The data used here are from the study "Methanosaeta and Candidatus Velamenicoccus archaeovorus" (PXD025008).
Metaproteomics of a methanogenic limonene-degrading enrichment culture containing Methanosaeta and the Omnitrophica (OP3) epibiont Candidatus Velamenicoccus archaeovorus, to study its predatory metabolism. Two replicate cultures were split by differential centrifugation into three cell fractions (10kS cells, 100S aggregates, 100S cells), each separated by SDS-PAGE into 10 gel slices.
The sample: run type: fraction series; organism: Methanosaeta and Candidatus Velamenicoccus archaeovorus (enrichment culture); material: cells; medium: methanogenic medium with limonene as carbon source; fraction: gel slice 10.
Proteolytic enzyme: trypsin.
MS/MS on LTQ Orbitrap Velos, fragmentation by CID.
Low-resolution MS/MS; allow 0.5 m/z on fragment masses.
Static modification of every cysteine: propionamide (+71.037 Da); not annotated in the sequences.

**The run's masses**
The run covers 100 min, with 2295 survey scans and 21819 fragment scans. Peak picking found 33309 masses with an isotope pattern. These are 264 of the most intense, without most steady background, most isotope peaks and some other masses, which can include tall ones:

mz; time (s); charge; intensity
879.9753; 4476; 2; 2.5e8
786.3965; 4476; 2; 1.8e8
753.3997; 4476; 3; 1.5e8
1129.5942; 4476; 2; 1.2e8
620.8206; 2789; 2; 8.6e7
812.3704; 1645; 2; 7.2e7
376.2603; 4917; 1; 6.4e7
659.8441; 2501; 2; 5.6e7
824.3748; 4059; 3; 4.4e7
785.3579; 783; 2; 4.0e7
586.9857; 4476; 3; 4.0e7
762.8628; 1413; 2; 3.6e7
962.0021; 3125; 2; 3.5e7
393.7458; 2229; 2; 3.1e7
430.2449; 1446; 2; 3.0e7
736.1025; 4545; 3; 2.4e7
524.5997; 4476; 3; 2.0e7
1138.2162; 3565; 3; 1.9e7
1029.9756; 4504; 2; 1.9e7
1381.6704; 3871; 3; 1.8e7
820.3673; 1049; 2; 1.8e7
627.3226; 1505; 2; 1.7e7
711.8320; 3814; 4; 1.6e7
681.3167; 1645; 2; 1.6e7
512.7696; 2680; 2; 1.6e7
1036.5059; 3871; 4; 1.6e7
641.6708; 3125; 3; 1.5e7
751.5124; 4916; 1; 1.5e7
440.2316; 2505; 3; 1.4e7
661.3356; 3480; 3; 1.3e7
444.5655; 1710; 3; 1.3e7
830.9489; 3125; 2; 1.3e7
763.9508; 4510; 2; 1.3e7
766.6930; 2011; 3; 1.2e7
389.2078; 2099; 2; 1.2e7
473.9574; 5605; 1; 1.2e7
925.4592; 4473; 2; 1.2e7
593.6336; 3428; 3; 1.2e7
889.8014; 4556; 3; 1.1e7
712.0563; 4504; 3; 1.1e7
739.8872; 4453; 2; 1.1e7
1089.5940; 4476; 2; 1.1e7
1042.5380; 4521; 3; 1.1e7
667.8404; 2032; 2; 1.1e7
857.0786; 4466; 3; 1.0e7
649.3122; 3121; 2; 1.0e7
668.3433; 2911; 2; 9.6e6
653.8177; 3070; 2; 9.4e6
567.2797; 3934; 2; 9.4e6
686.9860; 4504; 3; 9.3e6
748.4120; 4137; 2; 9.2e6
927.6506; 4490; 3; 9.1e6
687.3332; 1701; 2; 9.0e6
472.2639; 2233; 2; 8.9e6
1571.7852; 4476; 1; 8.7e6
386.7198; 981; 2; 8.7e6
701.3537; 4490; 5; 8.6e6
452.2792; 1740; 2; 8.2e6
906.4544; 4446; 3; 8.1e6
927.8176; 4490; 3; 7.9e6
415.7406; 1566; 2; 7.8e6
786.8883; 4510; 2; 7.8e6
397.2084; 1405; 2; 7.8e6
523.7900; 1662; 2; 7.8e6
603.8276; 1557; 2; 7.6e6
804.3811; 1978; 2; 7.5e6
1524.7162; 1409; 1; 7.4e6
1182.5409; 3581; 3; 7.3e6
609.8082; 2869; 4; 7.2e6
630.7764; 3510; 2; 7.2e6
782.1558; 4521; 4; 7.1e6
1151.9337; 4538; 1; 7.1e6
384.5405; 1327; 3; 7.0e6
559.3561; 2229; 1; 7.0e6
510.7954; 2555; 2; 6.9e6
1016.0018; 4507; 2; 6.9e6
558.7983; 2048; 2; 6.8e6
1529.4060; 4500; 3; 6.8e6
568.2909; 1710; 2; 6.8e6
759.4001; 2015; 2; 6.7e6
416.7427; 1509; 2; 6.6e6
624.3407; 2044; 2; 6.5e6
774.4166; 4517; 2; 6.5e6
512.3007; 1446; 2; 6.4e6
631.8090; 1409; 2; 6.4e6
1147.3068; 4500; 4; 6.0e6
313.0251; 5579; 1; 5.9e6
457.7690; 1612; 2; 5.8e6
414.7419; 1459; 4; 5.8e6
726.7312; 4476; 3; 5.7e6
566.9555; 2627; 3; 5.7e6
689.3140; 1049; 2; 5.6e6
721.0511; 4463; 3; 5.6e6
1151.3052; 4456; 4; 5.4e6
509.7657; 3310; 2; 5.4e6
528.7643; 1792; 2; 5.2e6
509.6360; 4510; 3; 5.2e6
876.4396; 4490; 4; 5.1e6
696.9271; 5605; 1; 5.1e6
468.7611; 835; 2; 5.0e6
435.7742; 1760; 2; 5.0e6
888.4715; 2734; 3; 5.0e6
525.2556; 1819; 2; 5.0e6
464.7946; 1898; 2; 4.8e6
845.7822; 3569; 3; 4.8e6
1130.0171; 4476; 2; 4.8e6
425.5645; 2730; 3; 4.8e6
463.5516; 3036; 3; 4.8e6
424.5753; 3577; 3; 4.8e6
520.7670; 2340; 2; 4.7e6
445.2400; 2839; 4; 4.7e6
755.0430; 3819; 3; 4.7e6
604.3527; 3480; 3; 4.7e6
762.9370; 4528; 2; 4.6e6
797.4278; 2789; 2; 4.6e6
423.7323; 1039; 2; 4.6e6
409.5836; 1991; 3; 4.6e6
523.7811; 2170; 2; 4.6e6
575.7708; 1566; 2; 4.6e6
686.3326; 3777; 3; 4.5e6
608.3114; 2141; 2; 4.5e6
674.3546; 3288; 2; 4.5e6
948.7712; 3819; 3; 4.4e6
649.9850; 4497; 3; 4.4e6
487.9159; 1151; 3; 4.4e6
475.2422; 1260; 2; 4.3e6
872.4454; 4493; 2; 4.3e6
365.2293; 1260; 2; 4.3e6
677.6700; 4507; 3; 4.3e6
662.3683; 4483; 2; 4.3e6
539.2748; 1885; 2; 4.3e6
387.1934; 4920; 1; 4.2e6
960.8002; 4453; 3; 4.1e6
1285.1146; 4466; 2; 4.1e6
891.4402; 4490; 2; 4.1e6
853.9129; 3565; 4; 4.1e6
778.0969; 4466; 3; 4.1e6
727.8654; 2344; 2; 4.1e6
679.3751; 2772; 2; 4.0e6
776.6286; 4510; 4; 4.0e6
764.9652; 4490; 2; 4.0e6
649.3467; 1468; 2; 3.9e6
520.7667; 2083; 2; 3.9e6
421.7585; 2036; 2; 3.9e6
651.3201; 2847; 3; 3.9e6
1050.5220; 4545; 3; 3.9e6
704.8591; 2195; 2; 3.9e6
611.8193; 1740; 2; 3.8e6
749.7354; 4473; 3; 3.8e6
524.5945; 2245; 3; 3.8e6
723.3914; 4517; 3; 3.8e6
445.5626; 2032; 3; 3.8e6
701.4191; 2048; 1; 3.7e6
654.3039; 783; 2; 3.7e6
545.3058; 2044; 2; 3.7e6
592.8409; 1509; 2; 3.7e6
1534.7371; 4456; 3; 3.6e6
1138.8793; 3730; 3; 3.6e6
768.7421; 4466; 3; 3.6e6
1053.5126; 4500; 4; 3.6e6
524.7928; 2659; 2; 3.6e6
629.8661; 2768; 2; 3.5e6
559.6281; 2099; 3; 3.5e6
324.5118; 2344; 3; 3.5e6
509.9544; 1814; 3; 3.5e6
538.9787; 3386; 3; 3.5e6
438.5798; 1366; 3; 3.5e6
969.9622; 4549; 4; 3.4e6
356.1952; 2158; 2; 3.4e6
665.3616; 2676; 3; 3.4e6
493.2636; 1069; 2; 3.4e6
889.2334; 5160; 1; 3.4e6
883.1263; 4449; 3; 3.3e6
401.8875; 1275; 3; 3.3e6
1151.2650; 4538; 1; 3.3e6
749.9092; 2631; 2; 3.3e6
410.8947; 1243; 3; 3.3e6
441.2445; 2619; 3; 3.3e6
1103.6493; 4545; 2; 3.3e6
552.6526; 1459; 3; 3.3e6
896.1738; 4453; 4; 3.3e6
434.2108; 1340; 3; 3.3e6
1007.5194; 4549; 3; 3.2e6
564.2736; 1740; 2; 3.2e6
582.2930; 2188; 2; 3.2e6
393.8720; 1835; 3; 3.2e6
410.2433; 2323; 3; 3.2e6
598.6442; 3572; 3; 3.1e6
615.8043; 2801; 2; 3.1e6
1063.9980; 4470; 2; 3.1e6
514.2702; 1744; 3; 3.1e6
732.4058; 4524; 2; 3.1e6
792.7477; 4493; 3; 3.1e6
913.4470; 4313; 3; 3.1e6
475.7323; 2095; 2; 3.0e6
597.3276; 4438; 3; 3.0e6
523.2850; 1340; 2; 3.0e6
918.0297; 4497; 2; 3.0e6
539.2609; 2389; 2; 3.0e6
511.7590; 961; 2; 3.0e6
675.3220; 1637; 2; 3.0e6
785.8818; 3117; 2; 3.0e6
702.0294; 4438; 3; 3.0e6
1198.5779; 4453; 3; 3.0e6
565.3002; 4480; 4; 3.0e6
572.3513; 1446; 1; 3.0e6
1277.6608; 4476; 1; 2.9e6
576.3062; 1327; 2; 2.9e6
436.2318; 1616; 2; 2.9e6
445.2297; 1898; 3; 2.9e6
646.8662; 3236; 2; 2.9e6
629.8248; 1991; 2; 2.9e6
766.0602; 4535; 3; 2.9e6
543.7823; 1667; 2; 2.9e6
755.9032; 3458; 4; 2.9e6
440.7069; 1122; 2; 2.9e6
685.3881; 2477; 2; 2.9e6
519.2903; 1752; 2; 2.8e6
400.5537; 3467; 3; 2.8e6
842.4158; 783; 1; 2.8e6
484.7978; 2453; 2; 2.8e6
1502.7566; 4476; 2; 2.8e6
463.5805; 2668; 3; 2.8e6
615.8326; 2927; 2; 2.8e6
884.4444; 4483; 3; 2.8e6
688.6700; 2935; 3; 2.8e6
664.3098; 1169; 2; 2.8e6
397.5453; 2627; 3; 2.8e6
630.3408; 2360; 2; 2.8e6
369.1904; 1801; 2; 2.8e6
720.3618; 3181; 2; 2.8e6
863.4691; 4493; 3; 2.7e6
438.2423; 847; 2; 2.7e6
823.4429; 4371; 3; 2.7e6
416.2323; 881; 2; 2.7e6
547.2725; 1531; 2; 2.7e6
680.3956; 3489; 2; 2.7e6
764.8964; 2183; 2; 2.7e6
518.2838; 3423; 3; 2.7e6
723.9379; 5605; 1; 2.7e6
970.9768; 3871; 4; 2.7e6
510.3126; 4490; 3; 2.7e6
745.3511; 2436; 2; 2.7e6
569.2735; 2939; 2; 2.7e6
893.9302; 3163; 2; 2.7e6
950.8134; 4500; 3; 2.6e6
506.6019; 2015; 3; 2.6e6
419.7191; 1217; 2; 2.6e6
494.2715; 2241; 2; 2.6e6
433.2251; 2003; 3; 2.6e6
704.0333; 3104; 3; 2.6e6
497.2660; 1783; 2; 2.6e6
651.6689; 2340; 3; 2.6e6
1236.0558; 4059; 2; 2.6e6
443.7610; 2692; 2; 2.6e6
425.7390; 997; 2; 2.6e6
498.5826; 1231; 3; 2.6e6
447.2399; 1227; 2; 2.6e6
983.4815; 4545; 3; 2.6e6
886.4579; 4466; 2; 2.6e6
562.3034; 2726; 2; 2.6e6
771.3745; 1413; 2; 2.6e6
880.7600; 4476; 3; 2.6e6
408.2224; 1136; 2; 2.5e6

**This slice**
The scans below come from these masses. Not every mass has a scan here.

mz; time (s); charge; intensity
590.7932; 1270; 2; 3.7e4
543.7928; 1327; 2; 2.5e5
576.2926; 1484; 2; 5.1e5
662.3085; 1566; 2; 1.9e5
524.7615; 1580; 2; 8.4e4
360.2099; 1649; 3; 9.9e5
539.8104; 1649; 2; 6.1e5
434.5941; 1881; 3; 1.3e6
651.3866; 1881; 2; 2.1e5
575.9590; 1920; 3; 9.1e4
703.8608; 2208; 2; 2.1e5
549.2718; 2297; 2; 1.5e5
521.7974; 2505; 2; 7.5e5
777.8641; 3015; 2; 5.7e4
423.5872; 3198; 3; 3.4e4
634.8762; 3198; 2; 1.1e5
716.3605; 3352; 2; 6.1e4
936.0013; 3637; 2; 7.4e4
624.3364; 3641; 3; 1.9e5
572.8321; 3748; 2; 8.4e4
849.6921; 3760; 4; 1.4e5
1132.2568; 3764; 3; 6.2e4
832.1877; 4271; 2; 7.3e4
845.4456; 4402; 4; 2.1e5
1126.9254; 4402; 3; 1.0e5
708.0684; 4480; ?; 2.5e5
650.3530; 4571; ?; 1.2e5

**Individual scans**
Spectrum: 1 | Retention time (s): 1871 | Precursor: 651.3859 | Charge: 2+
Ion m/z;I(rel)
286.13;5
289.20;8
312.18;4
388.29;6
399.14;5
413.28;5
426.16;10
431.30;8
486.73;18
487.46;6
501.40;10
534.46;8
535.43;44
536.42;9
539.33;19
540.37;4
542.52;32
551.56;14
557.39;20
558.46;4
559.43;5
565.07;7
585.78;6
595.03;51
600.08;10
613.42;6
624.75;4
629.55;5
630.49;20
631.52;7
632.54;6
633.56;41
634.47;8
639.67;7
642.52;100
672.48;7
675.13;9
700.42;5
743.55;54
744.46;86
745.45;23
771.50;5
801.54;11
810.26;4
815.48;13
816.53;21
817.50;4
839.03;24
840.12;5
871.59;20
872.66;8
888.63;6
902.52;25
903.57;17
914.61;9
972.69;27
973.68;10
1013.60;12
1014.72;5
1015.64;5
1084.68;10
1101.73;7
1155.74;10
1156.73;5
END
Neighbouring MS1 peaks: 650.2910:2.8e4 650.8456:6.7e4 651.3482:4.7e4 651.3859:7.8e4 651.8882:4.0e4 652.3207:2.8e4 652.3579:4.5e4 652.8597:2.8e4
Candidates:
1. LSETKLEIVAAK (prob. 0.99)
Ions assigned: {"289.20": "y3 +AAK", "388.29": "y4 +V", "501.40": "y5 +I", "630.49": "y6 +E", "743.55": "y7 +L", "871.59": "y8 +K", "972.69": "y9 +T", "1101.73": "y10 +E", "551.56": "y10^2", "595.03": "y11^2 +S", "431.30": "b4", "559.43": "b5 +K", "672.48": "b6 +L", "801.54": "b7 +E", "914.61": "b8 +I", "1013.60": "b9 +V", "1084.68": "b10 +A", "1155.74": "b11 +A", "613.42": "y6-NH3", "312.18": "b3-H2O", "413.28": "b4-H2O", "642.52": "precursor-H2O^2", "631.52": "y6 iso1", "872.66": "y8 iso1", "973.68": "y9 iso1", "1014.72": "b9 iso1", "1156.73": "b11 iso1"}

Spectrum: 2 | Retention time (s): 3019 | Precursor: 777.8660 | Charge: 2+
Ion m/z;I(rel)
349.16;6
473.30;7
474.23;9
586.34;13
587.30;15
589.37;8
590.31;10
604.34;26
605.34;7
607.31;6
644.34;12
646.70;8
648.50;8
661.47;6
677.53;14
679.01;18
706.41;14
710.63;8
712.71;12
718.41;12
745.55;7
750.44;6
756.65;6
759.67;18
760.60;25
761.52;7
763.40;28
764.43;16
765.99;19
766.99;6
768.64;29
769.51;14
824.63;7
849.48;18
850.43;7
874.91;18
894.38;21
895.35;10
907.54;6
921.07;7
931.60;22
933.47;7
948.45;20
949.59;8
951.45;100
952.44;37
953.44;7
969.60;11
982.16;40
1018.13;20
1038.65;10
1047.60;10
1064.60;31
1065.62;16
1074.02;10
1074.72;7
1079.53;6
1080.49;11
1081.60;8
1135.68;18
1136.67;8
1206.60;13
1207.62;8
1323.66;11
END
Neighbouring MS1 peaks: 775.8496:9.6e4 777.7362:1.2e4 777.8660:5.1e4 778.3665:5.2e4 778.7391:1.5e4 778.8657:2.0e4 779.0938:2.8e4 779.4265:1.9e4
Candidates:
1. NSFAALGMDTDTVGR (prob. 0.99)
Ions assigned: {"648.50": "y6", "763.40": "y7 +D", "894.38": "y8 +M", "951.45": "y9 +G", "1064.60": "y10 +L", "1135.68": "y11 +A", "1206.60": "y12 +A", "677.53": "y13^2 +F", "349.16": "b3 +NSF", "604.34": "b6 +AAL", "661.47": "b7 +G", "907.54": "b9 +MD", "1323.66": "b13", "933.47": "y9-H2O", "473.30": "b5-H2O", "474.23": "b5-NH3", "586.34": "b6-H2O", "587.30": "b6-NH3", "644.34": "b7-NH3", "605.34": "b6 iso1", "764.43": "y7 iso1", "895.35": "y8 iso1", "952.44": "y9 iso1", "1065.62": "y10 iso1", "1136.67": "y11 iso1"}

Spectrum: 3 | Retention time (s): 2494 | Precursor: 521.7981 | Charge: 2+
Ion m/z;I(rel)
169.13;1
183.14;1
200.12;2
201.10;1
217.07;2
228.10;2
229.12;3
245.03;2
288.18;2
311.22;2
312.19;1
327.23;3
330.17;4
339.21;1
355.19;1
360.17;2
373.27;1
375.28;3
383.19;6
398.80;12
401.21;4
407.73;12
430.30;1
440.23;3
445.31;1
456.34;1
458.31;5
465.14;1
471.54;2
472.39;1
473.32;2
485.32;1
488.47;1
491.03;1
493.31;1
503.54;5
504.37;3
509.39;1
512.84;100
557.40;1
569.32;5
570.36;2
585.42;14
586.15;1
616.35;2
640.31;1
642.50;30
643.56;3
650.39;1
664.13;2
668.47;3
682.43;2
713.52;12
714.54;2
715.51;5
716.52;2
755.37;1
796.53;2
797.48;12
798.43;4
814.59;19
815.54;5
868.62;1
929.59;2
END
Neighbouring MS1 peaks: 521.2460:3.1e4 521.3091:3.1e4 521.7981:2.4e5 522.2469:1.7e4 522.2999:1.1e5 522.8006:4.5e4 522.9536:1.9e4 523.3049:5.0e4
Candidates:
1. LDTAGPLSLR (prob. 0.99)
Ions assigned: {"288.18": "y2 +LR", "375.28": "y3 +S", "585.42": "y5 +PL", "642.50": "y6 +G", "713.52": "y7 +A", "814.59": "y8 +T", "407.73": "y8^2", "229.12": "b2 +LD", "330.17": "b3 +T", "401.21": "b4 +A", "458.31": "b5 +G", "668.47": "b7 +PL", "797.48": "y8-NH3", "398.80": "y8-H2O^2", "383.19": "b4-H2O", "440.23": "b5-H2O", "512.84": "precursor-H2O^2", "643.56": "y6 iso1", "714.54": "y7 iso1", "798.43": "y8-NH3 iso1", "815.54": "y8 iso1"}

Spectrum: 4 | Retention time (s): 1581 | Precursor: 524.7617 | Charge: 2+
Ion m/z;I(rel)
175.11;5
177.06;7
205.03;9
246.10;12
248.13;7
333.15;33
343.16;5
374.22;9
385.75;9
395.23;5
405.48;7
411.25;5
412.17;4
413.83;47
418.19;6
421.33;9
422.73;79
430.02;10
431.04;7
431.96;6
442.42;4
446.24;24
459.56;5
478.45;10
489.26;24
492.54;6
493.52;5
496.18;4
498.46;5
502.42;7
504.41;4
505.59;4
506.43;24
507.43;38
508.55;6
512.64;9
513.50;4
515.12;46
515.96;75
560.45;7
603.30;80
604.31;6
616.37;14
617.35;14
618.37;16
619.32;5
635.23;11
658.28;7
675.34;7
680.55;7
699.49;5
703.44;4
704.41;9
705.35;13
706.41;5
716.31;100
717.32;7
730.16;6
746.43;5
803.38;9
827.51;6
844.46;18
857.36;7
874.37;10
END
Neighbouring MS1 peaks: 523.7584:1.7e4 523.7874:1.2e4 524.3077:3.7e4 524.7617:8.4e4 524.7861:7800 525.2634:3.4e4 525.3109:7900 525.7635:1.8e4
Candidates:
1. GFQINDQAR (prob. 0.99)
Ions assigned: {"175.11": "y1 +R", "246.10": "y2 +A", "374.22": "y3 +Q", "489.26": "y4 +D", "603.30": "y5 +N", "716.31": "y6 +I", "844.46": "y7 +Q", "422.73": "y7^2", "205.03": "b2 +GF", "333.15": "b3 +Q", "446.24": "b4 +I", "675.34": "b6 +ND", "803.38": "b7 +Q", "874.37": "b8 +A", "413.83": "y7-H2O^2", "658.28": "b6-NH3", "857.36": "b8-NH3", "177.06": "a2", "515.96": "precursor-H2O^2", "604.31": "y5 iso1", "717.32": "y6 iso1"}

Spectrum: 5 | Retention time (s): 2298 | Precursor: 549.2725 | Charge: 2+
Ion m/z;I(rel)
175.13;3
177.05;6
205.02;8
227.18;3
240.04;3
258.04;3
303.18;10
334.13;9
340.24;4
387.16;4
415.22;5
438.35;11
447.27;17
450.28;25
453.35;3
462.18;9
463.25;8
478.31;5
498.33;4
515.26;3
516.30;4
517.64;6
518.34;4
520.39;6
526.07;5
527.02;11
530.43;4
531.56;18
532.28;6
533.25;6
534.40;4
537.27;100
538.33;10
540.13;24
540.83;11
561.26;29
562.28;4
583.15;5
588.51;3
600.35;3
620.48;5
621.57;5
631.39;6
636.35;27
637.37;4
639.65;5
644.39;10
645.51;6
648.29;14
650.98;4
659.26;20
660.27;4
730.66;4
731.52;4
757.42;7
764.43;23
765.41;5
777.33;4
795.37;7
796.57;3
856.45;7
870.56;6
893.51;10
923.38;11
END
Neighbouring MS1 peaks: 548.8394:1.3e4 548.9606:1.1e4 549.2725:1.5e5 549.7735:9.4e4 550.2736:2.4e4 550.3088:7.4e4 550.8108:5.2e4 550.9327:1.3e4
Candidates:
1. GFEQVSFQR (prob. 0.99)
Ions assigned: {"175.13": "y1 +R", "303.18": "y2 +Q", "450.28": "y3 +F", "537.27": "y4 +S", "636.35": "y5 +V", "764.43": "y6 +Q", "893.51": "y7 +E", "447.27": "y7^2", "205.02": "b2 +GF", "334.13": "b3 +E", "462.18": "b4 +Q", "561.26": "b5 +V", "648.29": "b6 +S", "795.37": "b7 +F", "923.38": "b8 +Q", "438.35": "y7-H2O^2", "777.33": "b7-H2O", "177.05": "a2", "540.13": "precursor-H2O^2", "538.33": "y4 iso1", "562.28": "b5 iso1", "637.37": "y5 iso1", "765.41": "y6 iso1"}

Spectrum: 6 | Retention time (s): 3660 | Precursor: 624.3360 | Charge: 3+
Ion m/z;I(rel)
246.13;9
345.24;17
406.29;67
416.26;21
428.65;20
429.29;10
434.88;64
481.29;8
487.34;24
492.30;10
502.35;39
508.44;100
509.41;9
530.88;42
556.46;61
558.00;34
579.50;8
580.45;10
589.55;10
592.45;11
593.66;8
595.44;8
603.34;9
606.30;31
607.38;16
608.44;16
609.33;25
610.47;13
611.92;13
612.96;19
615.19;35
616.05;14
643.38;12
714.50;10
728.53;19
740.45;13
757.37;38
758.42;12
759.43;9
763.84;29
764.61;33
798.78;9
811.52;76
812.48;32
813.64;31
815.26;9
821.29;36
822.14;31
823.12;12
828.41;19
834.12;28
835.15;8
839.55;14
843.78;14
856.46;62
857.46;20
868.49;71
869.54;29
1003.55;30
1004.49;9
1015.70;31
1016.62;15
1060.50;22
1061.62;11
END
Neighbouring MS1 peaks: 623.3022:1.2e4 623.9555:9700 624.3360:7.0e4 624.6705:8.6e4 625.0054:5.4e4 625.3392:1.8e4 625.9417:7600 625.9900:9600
Candidates:
1. NAQQAIMVFGPVQAAVAR (prob. 0.99)
Ions assigned: {"246.13": "y2 +AR", "345.24": "y3 +V", "416.26": "y4 +A", "487.34": "y5 +A", "714.50": "y7 +VQ", "811.52": "y8 +P", "406.29": "y8^2", "868.49": "y9 +G", "434.88": "y9^2", "1015.70": "y10 +F", "508.44": "y10^2", "558.00": "y11^2 +V", "843.78": "y16^2", "757.37": "b7", "856.46": "b8 +V", "1003.55": "b9 +F", "502.35": "b9^2", "1060.50": "b10 +G", "530.88": "b10^2", "579.50": "b11^2 +P", "728.53": "b14^2 +VQA", "763.84": "b15^2 +A", "609.33": "b6-NH3", "610.47": "b6-NH3 iso1", "758.42": "b7 iso1", "812.48": "y8 iso1", "857.46": "b8 iso1", "869.54": "y9 iso1", "1004.49": "b9 iso1", "1016.62": "y10 iso1", "1061.62": "b10 iso1"}

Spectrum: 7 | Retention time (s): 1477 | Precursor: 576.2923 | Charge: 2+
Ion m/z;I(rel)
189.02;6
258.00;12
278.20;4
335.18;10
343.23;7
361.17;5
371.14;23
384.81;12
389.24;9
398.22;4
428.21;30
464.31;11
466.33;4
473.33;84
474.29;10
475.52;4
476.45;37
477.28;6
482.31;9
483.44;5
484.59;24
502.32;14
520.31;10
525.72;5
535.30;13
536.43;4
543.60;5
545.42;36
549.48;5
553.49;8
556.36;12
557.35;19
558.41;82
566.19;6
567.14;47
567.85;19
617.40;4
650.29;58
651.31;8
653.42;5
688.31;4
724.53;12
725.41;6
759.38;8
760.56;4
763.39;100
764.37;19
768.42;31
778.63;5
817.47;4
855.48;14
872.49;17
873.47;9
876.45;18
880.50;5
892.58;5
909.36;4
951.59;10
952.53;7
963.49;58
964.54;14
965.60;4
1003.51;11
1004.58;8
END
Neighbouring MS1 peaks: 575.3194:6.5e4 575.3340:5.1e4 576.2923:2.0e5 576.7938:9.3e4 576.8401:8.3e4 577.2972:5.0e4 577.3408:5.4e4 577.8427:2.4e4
Candidates:
1. TSSIIDAESTK (prob. 0.99)
Ions assigned: {"335.18": "y3 +STK", "464.31": "y4 +E", "535.30": "y5 +A", "650.29": "y6 +D", "763.39": "y7 +I", "876.45": "y8 +I", "963.49": "y9 +S", "482.31": "y9^2", "525.72": "y10^2 +S", "189.02": "b2 +TS", "389.24": "b4 +SI", "502.32": "b5 +I", "617.40": "b6 +D", "688.31": "b7 +A", "817.47": "b8 +E", "371.14": "b4-H2O", "361.17": "a4", "567.14": "precursor-H2O^2", "536.43": "y5 iso1", "651.31": "y6 iso1", "764.37": "y7 iso1", "964.54": "y9 iso1"}

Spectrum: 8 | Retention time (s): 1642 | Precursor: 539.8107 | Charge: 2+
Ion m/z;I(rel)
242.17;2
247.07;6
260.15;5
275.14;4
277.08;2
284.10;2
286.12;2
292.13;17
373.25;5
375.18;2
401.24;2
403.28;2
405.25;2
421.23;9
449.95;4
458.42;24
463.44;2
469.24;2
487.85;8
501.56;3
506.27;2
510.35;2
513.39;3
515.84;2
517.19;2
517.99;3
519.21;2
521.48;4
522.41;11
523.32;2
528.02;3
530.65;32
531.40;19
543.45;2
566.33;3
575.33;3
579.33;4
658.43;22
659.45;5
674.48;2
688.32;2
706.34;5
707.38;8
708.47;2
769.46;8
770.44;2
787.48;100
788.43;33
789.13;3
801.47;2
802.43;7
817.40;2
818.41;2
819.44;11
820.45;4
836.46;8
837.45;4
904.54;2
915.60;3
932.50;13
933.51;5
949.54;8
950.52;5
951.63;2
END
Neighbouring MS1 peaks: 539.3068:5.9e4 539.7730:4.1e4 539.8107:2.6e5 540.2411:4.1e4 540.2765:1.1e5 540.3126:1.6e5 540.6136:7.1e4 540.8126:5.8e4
Candidates:
1. YKEDGIILK (prob. 0.99)
Ions assigned: {"260.15": "y2 +LK", "373.25": "y3 +I", "543.45": "y5 +GI", "658.43": "y6 +D", "787.48": "y7 +E", "458.42": "y8^2 +K", "292.13": "b2 +YK", "421.23": "b3 +E", "706.34": "b6 +DGI", "819.44": "b7 +I", "932.50": "b8 +L", "769.46": "y7-H2O", "275.14": "b2-NH3", "403.28": "b3-H2O", "575.33": "b5-H2O", "688.32": "b6-H2O", "802.43": "b7-NH3", "530.65": "precursor-H2O^2", "659.45": "y6 iso1", "788.43": "y7 iso1", "820.45": "b7 iso1", "933.51": "b8 iso1"}

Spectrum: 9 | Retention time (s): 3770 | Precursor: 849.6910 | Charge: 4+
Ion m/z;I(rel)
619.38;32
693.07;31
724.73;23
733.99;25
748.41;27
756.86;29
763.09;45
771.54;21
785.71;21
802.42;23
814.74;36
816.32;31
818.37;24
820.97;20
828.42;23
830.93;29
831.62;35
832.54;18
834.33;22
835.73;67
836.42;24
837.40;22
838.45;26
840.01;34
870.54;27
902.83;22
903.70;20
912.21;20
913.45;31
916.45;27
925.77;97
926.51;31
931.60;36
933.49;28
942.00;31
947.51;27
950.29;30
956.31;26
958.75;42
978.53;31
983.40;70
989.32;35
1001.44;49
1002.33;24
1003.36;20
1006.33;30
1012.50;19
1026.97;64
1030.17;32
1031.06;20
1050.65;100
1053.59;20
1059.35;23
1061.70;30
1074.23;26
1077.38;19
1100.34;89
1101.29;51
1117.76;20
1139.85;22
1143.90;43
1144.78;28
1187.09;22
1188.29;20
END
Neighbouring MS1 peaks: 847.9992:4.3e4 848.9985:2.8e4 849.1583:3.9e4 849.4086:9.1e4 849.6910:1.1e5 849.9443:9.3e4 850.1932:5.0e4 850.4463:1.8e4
Candidates:
1. IVATGSGSPVAYGVLEAM(ox)YKPGISVEDGTVLAAR as its M+1 isotope (prob. 0.85)
2. another sequence or form (prob. 0.15)
Ions assigned: {"802.42": "y8", "931.60": "y9 +E", "1117.76": "y11 +SV", "912.21": "y17^2", "947.51": "y18^2 +A", "942.00": "b19^2", "1006.33": "b20^2 +K", "1139.85": "b23^2 +PGI", "1012.50": "y10-H2O or y19^2"}

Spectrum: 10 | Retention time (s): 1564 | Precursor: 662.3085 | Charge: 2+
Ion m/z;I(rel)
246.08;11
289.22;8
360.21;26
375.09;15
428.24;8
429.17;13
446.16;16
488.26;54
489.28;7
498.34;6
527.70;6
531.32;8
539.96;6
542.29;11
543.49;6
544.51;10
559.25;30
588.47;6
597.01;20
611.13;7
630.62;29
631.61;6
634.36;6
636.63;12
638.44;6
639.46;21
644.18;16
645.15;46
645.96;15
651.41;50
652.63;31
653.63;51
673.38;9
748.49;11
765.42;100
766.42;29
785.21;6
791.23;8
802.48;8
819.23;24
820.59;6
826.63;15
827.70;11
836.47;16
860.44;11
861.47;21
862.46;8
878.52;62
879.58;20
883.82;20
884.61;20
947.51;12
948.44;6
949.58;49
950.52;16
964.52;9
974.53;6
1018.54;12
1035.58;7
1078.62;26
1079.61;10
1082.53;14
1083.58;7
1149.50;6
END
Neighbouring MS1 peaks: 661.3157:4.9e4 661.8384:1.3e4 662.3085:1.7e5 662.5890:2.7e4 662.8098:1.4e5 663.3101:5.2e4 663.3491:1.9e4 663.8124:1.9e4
Candidates:
1. MNEALNYQANR (prob. 0.99)
Ions assigned: {"289.22": "y2 +NR", "360.21": "y3 +A", "488.26": "y4 +Q", "651.41": "y5 +Y", "765.42": "y6 +N", "878.52": "y7 +L", "949.58": "y8 +A", "1078.62": "y9 +E", "539.96": "y9^2", "597.01": "y10^2 +N", "246.08": "b2 +MN", "375.09": "b3 +E", "446.16": "b4 +A", "559.25": "b5 +L", "673.38": "b6 +N", "836.47": "b7 +Y", "964.52": "b8 +Q", "1035.58": "b9 +A", "1149.50": "b10 +N", "634.36": "y5-NH3", "860.44": "y7-H2O", "861.47": "y7-NH3", "428.24": "b4-H2O", "429.17": "b4-NH3", "542.29": "b5-NH3", "947.51": "b8-NH3", "1018.54": "b9-NH3", "653.63": "precursor-H2O^2", "489.28": "y4 iso1", "766.42": "y6 iso1", "862.46": "y7-NH3 iso1", "879.58": "y7 iso1", "948.44": "b8-NH3 iso1", "950.52": "y8 iso1", "1079.61": "y9 iso1"}

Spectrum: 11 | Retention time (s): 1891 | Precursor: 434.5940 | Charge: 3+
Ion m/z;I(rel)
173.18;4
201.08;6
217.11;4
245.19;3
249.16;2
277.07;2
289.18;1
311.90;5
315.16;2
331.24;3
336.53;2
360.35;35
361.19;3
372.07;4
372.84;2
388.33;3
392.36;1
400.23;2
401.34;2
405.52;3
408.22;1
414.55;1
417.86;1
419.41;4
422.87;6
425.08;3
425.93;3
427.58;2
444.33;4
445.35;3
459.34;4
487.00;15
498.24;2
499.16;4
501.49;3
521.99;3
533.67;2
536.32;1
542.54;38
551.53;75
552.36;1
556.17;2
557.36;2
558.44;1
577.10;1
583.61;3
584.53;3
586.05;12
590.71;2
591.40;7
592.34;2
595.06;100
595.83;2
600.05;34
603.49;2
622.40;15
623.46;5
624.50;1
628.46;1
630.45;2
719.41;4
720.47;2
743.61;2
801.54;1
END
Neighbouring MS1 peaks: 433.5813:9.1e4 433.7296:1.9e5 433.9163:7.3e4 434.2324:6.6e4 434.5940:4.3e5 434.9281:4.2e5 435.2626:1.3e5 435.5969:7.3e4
Same neutral mass as scan 1, in a different charge state and at about the same time. Recurring here: that scan's y4, y5, y7, y10^2 and y11^2.
Candidates:
1. LSETKLEIVAAK (prob. 0.99)
Ions assigned: {"388.33": "y4", "501.49": "y5 +I", "743.61": "y7 +LE", "487.00": "y9^2 +TK", "551.53": "y10^2 +E", "595.06": "y11^2 +S", "586.05": "y11-H2O^2", "173.18": "a2", "542.54": "b10^2 or y10-H2O^2"}

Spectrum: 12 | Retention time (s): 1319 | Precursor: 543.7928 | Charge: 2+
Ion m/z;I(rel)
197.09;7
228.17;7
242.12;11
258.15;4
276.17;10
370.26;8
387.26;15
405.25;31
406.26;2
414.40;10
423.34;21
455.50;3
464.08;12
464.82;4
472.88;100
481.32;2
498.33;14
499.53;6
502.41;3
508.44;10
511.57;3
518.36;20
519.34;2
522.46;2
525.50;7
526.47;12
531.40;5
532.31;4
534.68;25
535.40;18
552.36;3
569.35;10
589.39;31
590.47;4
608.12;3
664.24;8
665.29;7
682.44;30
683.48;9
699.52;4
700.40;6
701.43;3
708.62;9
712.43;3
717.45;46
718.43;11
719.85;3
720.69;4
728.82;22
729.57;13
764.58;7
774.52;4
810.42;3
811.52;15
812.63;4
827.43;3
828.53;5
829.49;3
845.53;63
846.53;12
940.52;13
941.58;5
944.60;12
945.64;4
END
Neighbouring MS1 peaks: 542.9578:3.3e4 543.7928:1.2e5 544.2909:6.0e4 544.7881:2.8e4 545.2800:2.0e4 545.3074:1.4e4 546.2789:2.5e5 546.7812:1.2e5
Candidates:
1. AAVQQALEEK (prob. 0.99)
Ions assigned: {"276.17": "y2 +EK", "405.25": "y3 +E", "518.36": "y4 +L", "589.39": "y5 +A", "717.45": "y6 +Q", "845.53": "y7 +Q", "423.34": "y7^2", "944.60": "y8 +V", "472.88": "y8^2", "508.44": "y9^2 +A", "242.12": "b3 +AAV", "370.26": "b4 +Q", "498.33": "b5 +Q", "569.35": "b6 +A", "682.44": "b7 +L", "811.52": "b8 +E", "940.52": "b9 +E", "258.15": "y2-H2O", "387.26": "y3-H2O", "699.52": "y6-H2O", "700.40": "y6-NH3", "827.43": "y7-H2O", "828.53": "y7-NH3", "414.40": "y7-H2O^2", "481.32": "b5-NH3", "552.36": "b6-NH3", "534.68": "precursor-H2O^2", "406.26": "y3 iso1", "499.53": "b5 iso1", "519.34": "y4 iso1", "590.47": "y5 iso1", "683.48": "b7 iso1", "701.43": "y6-NH3 iso1", "718.43": "y6 iso1", "812.63": "b8 iso1", "829.49": "y7-NH3 iso1", "846.53": "y7 iso1", "941.58": "b9 iso1", "945.64": "y8 iso1"}

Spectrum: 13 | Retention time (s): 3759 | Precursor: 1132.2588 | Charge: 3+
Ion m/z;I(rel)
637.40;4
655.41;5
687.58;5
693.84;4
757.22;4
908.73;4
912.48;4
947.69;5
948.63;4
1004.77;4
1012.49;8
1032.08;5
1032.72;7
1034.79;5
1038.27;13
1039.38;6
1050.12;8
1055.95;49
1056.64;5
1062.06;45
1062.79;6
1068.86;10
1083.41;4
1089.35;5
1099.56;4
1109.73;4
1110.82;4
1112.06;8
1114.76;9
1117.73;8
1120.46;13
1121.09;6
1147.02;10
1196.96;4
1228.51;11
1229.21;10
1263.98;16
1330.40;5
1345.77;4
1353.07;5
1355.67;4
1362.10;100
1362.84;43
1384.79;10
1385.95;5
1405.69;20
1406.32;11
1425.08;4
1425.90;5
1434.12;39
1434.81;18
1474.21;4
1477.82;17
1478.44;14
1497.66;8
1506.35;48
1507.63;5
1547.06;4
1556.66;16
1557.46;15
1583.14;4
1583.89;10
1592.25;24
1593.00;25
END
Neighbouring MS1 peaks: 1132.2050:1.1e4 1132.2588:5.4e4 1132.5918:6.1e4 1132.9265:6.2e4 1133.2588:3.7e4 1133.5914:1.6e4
Candidates:
1. IVATGSGSPVAYGVLEAM(ox)YKPGISVEDGTVLAAR (prob. 0.90)
Ions assigned: {"1117.73": "y11", "1384.79": "y14 +PGI", "947.69": "y18^2", "1068.86": "y20^2 +LE", "1147.02": "y22^2 +GV", "1228.51": "y23^2 +Y", "1263.98": "y24^2 +A", "1362.10": "y26^2 +PV", "1405.69": "y27^2 +S", "1556.66": "y31^2", "1038.27": "y31^3", "1592.25": "y32^2 +A", "1099.56": "y11-H2O", "655.41": "b8-H2O", "1434.12": "y28^2 or b29^2", "1385.95": "y14 iso1"}

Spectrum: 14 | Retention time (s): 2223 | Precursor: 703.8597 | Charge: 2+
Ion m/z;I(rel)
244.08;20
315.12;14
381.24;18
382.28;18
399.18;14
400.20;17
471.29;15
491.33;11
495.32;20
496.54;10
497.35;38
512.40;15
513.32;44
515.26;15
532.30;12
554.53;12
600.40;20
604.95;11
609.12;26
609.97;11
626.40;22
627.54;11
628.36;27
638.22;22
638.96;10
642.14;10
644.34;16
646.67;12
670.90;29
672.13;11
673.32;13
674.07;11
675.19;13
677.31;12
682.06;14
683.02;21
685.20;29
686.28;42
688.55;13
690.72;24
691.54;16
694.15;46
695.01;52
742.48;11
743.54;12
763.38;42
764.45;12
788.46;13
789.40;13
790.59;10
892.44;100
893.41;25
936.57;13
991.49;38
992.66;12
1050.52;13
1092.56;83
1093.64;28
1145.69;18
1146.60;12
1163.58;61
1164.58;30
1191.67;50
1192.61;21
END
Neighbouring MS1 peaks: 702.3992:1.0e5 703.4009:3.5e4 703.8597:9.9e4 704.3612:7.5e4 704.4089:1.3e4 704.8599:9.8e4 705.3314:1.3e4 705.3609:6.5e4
Candidates:
1. SQVTVEYEGGLPK (prob. 0.99)
Ions assigned: {"244.08": "y2 +PK", "471.29": "y5 +GGL", "600.40": "y6 +E", "763.38": "y7 +Y", "382.28": "y7^2", "892.44": "y8 +E", "991.49": "y9 +V", "1092.56": "y10 +T", "1191.67": "y11 +V", "315.12": "b3 +SQV", "515.26": "b5 +TV", "644.34": "b6 +E", "936.57": "b8 +YE", "1050.52": "b10 +GG", "1163.58": "b11 +L", "399.18": "b4-NH3", "497.35": "b5-H2O", "626.40": "b6-H2O", "695.01": "precursor-H2O^2", "627.54": "b6-H2O iso1", "764.45": "y7 iso1", "893.41": "y8 iso1", "992.66": "y9 iso1", "1093.64": "y10 iso1", "1164.58": "b11 iso1", "1192.61": "y11 iso1"}

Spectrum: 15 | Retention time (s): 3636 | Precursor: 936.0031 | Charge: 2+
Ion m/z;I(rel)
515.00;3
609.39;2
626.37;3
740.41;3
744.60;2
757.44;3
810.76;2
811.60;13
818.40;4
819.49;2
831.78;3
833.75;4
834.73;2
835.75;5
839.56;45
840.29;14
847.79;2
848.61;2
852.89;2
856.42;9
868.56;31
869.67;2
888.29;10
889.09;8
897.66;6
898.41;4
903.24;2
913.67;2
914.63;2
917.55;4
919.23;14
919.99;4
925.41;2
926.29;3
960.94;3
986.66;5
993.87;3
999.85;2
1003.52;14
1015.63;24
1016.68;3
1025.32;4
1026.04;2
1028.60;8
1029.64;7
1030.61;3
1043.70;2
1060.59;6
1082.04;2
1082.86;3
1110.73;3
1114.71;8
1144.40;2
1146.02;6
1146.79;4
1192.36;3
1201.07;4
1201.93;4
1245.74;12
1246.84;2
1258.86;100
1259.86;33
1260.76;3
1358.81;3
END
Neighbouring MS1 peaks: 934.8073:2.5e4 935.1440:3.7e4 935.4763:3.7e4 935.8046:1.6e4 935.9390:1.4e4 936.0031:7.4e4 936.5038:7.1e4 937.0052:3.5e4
Same neutral mass as scan 6, in a different charge state and at about the same time. The peaks in common include scan 6's b7, b8, b9, b10, y8, y9 and y10.
Candidates:
1. NAQQAIMVFGPVQAAVAR (prob. 0.90)
Ions assigned: {"811.60": "y8", "868.56": "y9 +G", "1015.63": "y10 +F", "1114.71": "y11 +V", "1245.74": "y12 +M", "1358.81": "y13 +I", "626.37": "b6", "757.44": "b7 +M", "856.42": "b8 +V", "1003.52": "b9 +F", "1060.59": "b10 +G", "609.39": "b6-NH3", "740.41": "b7-NH3", "839.56": "b8-NH3", "869.67": "y9 iso1", "1016.68": "y10 iso1", "1246.84": "y12 iso1"}

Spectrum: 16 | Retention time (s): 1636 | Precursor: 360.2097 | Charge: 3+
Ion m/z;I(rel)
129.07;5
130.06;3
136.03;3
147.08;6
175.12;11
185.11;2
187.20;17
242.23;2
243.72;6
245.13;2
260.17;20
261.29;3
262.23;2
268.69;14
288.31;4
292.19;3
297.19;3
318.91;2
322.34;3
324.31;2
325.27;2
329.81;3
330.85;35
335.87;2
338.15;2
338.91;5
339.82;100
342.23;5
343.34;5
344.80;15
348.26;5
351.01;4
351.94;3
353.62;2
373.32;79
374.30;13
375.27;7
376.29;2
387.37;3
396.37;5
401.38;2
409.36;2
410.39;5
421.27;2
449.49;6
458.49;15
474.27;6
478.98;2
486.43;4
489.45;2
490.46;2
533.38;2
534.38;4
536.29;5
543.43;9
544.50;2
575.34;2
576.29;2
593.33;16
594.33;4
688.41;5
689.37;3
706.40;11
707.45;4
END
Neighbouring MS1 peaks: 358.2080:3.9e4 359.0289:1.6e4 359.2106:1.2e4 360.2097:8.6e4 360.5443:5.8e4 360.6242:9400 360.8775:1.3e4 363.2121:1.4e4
Same neutral mass as scan 8, in a different charge state and at about the same time. The peaks in common include scan 8's b2, b3, b6, y2, y3, y5 and y8^2.
Candidates:
1. YKEDGIILK (prob. 0.99)
Ions assigned: {"260.17": "y2 +LK", "373.32": "y3 +I", "187.20": "y3^2", "486.43": "y4 +I", "243.72": "y4^2", "543.43": "y5 +G", "458.49": "y8^2 +KED", "292.19": "b2 +YK", "421.27": "b3 +E", "536.29": "b4 +D", "268.69": "b4^2", "593.33": "b5 +G", "297.19": "b5^2", "706.40": "b6 +I", "242.23": "y2-H2O", "344.80": "b6-H2O^2", "374.30": "y3 iso1", "544.50": "y5 iso1", "594.33": "b5 iso1", "707.45": "b6 iso1"}

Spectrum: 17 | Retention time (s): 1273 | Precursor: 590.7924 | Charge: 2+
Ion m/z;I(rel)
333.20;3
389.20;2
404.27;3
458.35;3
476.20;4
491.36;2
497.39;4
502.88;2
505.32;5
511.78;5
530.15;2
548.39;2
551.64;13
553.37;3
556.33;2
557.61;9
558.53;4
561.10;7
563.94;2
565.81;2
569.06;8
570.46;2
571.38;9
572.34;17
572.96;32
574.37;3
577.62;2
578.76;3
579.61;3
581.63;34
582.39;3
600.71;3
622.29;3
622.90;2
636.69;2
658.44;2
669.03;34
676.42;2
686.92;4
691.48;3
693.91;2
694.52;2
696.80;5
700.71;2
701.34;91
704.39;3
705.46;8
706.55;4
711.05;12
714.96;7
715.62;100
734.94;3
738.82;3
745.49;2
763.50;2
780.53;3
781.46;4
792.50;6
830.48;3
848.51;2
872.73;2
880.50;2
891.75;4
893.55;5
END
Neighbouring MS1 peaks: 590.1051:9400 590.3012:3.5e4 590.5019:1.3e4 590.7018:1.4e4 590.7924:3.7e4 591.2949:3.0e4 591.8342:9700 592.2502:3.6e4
Candidates:
1. SAETSISTATGR (prob. 0.99)
Ions assigned: {"333.20": "y3 +TGR", "404.27": "y4 +A", "505.32": "y5 +T", "705.46": "y7 +IS", "792.50": "y8 +S", "893.55": "y9 +T", "476.20": "b5", "676.42": "b7 +IS", "574.37": "y6-H2O", "571.38": "b6-H2O", "572.34": "b6-NH3", "830.48": "b9-H2O", "581.63": "precursor-H2O^2", "706.55": "y7 iso1"}

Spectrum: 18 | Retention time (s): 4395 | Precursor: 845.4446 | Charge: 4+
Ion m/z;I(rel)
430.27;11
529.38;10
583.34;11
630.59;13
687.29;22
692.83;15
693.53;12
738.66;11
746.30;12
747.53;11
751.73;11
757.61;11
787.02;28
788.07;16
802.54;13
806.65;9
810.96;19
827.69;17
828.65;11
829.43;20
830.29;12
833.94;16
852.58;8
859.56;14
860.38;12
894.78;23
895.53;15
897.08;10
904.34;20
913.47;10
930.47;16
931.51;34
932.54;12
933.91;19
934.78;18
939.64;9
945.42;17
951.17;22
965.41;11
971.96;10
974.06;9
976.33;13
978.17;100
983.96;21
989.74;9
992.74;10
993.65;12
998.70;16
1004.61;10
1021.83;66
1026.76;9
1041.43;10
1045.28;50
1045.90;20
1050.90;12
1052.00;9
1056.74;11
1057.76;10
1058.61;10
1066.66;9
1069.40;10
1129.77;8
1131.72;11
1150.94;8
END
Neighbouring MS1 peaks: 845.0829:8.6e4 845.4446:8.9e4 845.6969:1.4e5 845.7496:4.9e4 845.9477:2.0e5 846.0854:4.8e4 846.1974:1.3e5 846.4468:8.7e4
Candidates:
1. IVATGSGSPVAYGVLEAMYKPGISVEDGTVLAAR (prob. 0.90)
Ions assigned: {"430.27": "y4", "687.29": "y7 +GTV", "802.54": "y8 +D", "931.51": "y9 +E", "904.34": "y17^2", "939.64": "y18^2 +A", "787.02": "b17^2", "852.58": "b18^2 +M", "933.91": "b19^2 +Y", "1131.72": "b23^2", "529.38": "y5 or b6", "630.59": "y6 or b14^2", "932.54": "y9 iso1"}

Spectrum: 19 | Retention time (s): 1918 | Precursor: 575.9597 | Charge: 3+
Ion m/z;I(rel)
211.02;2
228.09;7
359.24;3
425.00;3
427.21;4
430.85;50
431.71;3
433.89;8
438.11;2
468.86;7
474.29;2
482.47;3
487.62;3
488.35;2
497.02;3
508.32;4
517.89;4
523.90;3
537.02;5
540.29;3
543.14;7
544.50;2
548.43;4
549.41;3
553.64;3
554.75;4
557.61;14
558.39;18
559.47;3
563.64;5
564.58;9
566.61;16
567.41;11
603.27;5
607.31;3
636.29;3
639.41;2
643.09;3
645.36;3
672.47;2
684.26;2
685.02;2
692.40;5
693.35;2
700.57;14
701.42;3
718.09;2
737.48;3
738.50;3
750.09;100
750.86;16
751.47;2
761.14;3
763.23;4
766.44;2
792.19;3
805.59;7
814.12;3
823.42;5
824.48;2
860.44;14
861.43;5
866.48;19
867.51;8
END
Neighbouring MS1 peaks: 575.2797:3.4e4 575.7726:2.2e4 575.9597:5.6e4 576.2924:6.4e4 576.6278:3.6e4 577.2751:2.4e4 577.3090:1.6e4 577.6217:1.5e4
Candidates:
1. VQVDKPAGAPAWM(ox)PDK (prob. 0.99)
Ions assigned: {"359.24": "y3 +PDK", "692.40": "y5 +WM(ox)", "860.44": "y7 +PA", "430.85": "y7^2", "700.57": "y13^2", "750.09": "y14^2 +V", "228.09": "b2 +VQ", "738.50": "b7", "866.48": "b9 +GA", "693.35": "y5 iso1", "861.43": "y7 iso1", "867.51": "b9 iso1"}

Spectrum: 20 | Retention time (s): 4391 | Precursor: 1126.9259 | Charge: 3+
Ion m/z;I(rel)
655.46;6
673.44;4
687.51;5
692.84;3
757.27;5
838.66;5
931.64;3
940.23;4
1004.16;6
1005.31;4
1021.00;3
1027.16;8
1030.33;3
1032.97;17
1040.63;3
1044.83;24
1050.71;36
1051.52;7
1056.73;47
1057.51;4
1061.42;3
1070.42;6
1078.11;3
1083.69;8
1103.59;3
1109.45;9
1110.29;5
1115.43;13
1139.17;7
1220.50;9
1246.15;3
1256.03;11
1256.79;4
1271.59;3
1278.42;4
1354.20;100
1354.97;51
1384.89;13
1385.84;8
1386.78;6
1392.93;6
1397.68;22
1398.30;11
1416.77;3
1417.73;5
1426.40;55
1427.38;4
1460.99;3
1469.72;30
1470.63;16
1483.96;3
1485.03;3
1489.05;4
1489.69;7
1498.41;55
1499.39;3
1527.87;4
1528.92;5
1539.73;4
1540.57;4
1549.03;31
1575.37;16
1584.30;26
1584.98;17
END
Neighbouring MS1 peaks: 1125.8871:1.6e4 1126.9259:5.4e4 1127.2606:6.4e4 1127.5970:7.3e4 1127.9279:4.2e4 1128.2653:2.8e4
Against scan 13, this peptide measures about 16.00 Da lighter. The peaks in common include scan 13's y14. Moved by the same mass, divided by the ion's charge: that scan's y23^2 to 1220.50, y24^2 to 1256.03, y26^2 to 1354.20, y27^2 to 1397.68, y31^3 to 1032.97.
Candidates:
1. IVATGSGSPVAYGVLEAMYKPGISVEDGTVLAAR (prob. 0.90)
Ions assigned: {"687.51": "y7", "1384.89": "y14", "1004.16": "y19^2", "1220.50": "y23^2", "1256.03": "y24^2 +A", "1354.20": "y26^2 +PV", "1397.68": "y27^2 +S", "1469.72": "y29^2 +SG", "1032.97": "y31^3 +TG", "1584.30": "y32^2 +A", "673.44": "b8", "1103.59": "b12", "1385.84": "y14 iso1"}

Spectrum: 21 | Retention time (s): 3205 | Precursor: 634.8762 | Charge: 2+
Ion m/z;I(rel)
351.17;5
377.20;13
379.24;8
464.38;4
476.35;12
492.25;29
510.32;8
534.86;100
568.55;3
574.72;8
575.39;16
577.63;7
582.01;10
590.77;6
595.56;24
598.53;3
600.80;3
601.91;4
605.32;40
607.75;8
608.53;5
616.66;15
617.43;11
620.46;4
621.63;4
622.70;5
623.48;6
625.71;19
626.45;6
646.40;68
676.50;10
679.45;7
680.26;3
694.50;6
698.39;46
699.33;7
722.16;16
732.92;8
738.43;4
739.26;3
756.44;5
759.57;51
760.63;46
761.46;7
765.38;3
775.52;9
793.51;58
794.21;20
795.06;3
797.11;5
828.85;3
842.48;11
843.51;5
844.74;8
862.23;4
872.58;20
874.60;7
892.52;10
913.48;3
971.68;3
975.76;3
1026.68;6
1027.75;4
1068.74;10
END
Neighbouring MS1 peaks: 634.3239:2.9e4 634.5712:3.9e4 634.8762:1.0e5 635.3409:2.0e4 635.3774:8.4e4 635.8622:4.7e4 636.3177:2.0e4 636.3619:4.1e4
Candidates:
1. EAPVIIAVVTEK (prob. 0.99)
Ions assigned: {"377.20": "y3 +TEK", "476.35": "y4 +V", "575.39": "y5 +V", "646.40": "y6 +A", "759.57": "y7 +I", "872.58": "y8 +I", "971.68": "y9 +V", "1068.74": "y10 +P", "534.86": "y10^2", "510.32": "b5", "623.48": "b6 +I", "694.50": "b7 +A", "793.51": "b8 +V", "892.52": "b9 +V", "379.24": "b4-H2O", "492.25": "b5-H2O", "605.32": "b6-H2O", "676.50": "b7-H2O", "775.52": "b8-H2O", "874.60": "b9-H2O", "625.71": "precursor-H2O^2"}

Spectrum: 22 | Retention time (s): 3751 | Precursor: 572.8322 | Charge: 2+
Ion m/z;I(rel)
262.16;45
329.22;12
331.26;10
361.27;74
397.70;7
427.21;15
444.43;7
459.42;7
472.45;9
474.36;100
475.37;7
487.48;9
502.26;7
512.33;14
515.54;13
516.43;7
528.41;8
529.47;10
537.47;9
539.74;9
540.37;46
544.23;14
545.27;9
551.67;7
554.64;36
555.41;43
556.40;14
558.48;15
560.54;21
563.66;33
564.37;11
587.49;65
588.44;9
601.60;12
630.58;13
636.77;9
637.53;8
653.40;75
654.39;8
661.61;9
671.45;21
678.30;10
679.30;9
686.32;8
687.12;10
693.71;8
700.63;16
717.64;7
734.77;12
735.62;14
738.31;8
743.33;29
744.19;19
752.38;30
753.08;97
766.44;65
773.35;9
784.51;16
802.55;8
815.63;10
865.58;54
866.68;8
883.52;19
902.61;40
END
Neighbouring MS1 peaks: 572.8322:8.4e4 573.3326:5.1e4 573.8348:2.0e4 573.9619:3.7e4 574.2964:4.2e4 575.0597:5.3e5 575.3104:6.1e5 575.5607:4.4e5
Candidates:
1. ELSDLLLVSR (prob. 0.99)
Ions assigned: {"262.16": "y2 +SR", "361.27": "y3 +V", "474.36": "y4 +L", "587.49": "y5 +L", "700.63": "y6 +L", "815.63": "y7 +D", "902.61": "y8 +S", "558.48": "b5", "671.45": "b6 +L", "784.51": "b7 +L", "883.52": "b8 +V", "427.21": "b4-H2O", "540.37": "b5-H2O", "653.40": "b6-H2O", "865.58": "b8-H2O", "563.66": "precursor-H2O^2", "475.37": "y4 iso1", "588.44": "y5 iso1", "654.39": "b6-H2O iso1", "866.68": "b8-H2O iso1"}

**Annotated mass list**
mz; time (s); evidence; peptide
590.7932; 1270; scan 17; SAETSISTATGR
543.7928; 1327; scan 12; AAVQQALEEK
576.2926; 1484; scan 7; TSSIIDAESTK
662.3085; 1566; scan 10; MNEALNYQANR
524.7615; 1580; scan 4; GFQINDQAR
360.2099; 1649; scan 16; YKEDGIILK
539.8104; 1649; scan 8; YKEDGIILK
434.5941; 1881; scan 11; LSETKLEIVAAK
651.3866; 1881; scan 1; LSETKLEIVAAK
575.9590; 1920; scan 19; VQVDKPAGAPAWM(ox)PDK
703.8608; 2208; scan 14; SQVTVEYEGGLPK
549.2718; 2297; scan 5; GFEQVSFQR
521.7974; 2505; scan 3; LDTAGPLSLR
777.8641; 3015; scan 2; NSFAALGMDTDTVGR
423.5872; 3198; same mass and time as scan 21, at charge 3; EAPVIIAVVTEK
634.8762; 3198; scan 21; EAPVIIAVVTEK
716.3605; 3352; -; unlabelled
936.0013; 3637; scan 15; NAQQAIMVFGPVQAAVAR
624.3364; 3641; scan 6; NAQQAIMVFGPVQAAVAR
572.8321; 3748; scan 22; ELSDLLLVSR
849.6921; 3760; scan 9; IVATGSGSPVAYGVLEAM(ox)YKPGISVEDGTVLAAR as its M+1 isotope
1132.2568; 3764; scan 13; IVATGSGSPVAYGVLEAM(ox)YKPGISVEDGTVLAAR
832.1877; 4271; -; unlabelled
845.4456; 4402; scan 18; IVATGSGSPVAYGVLEAMYKPGISVEDGTVLAAR
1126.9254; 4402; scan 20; IVATGSGSPVAYGVLEAMYKPGISVEDGTVLAAR
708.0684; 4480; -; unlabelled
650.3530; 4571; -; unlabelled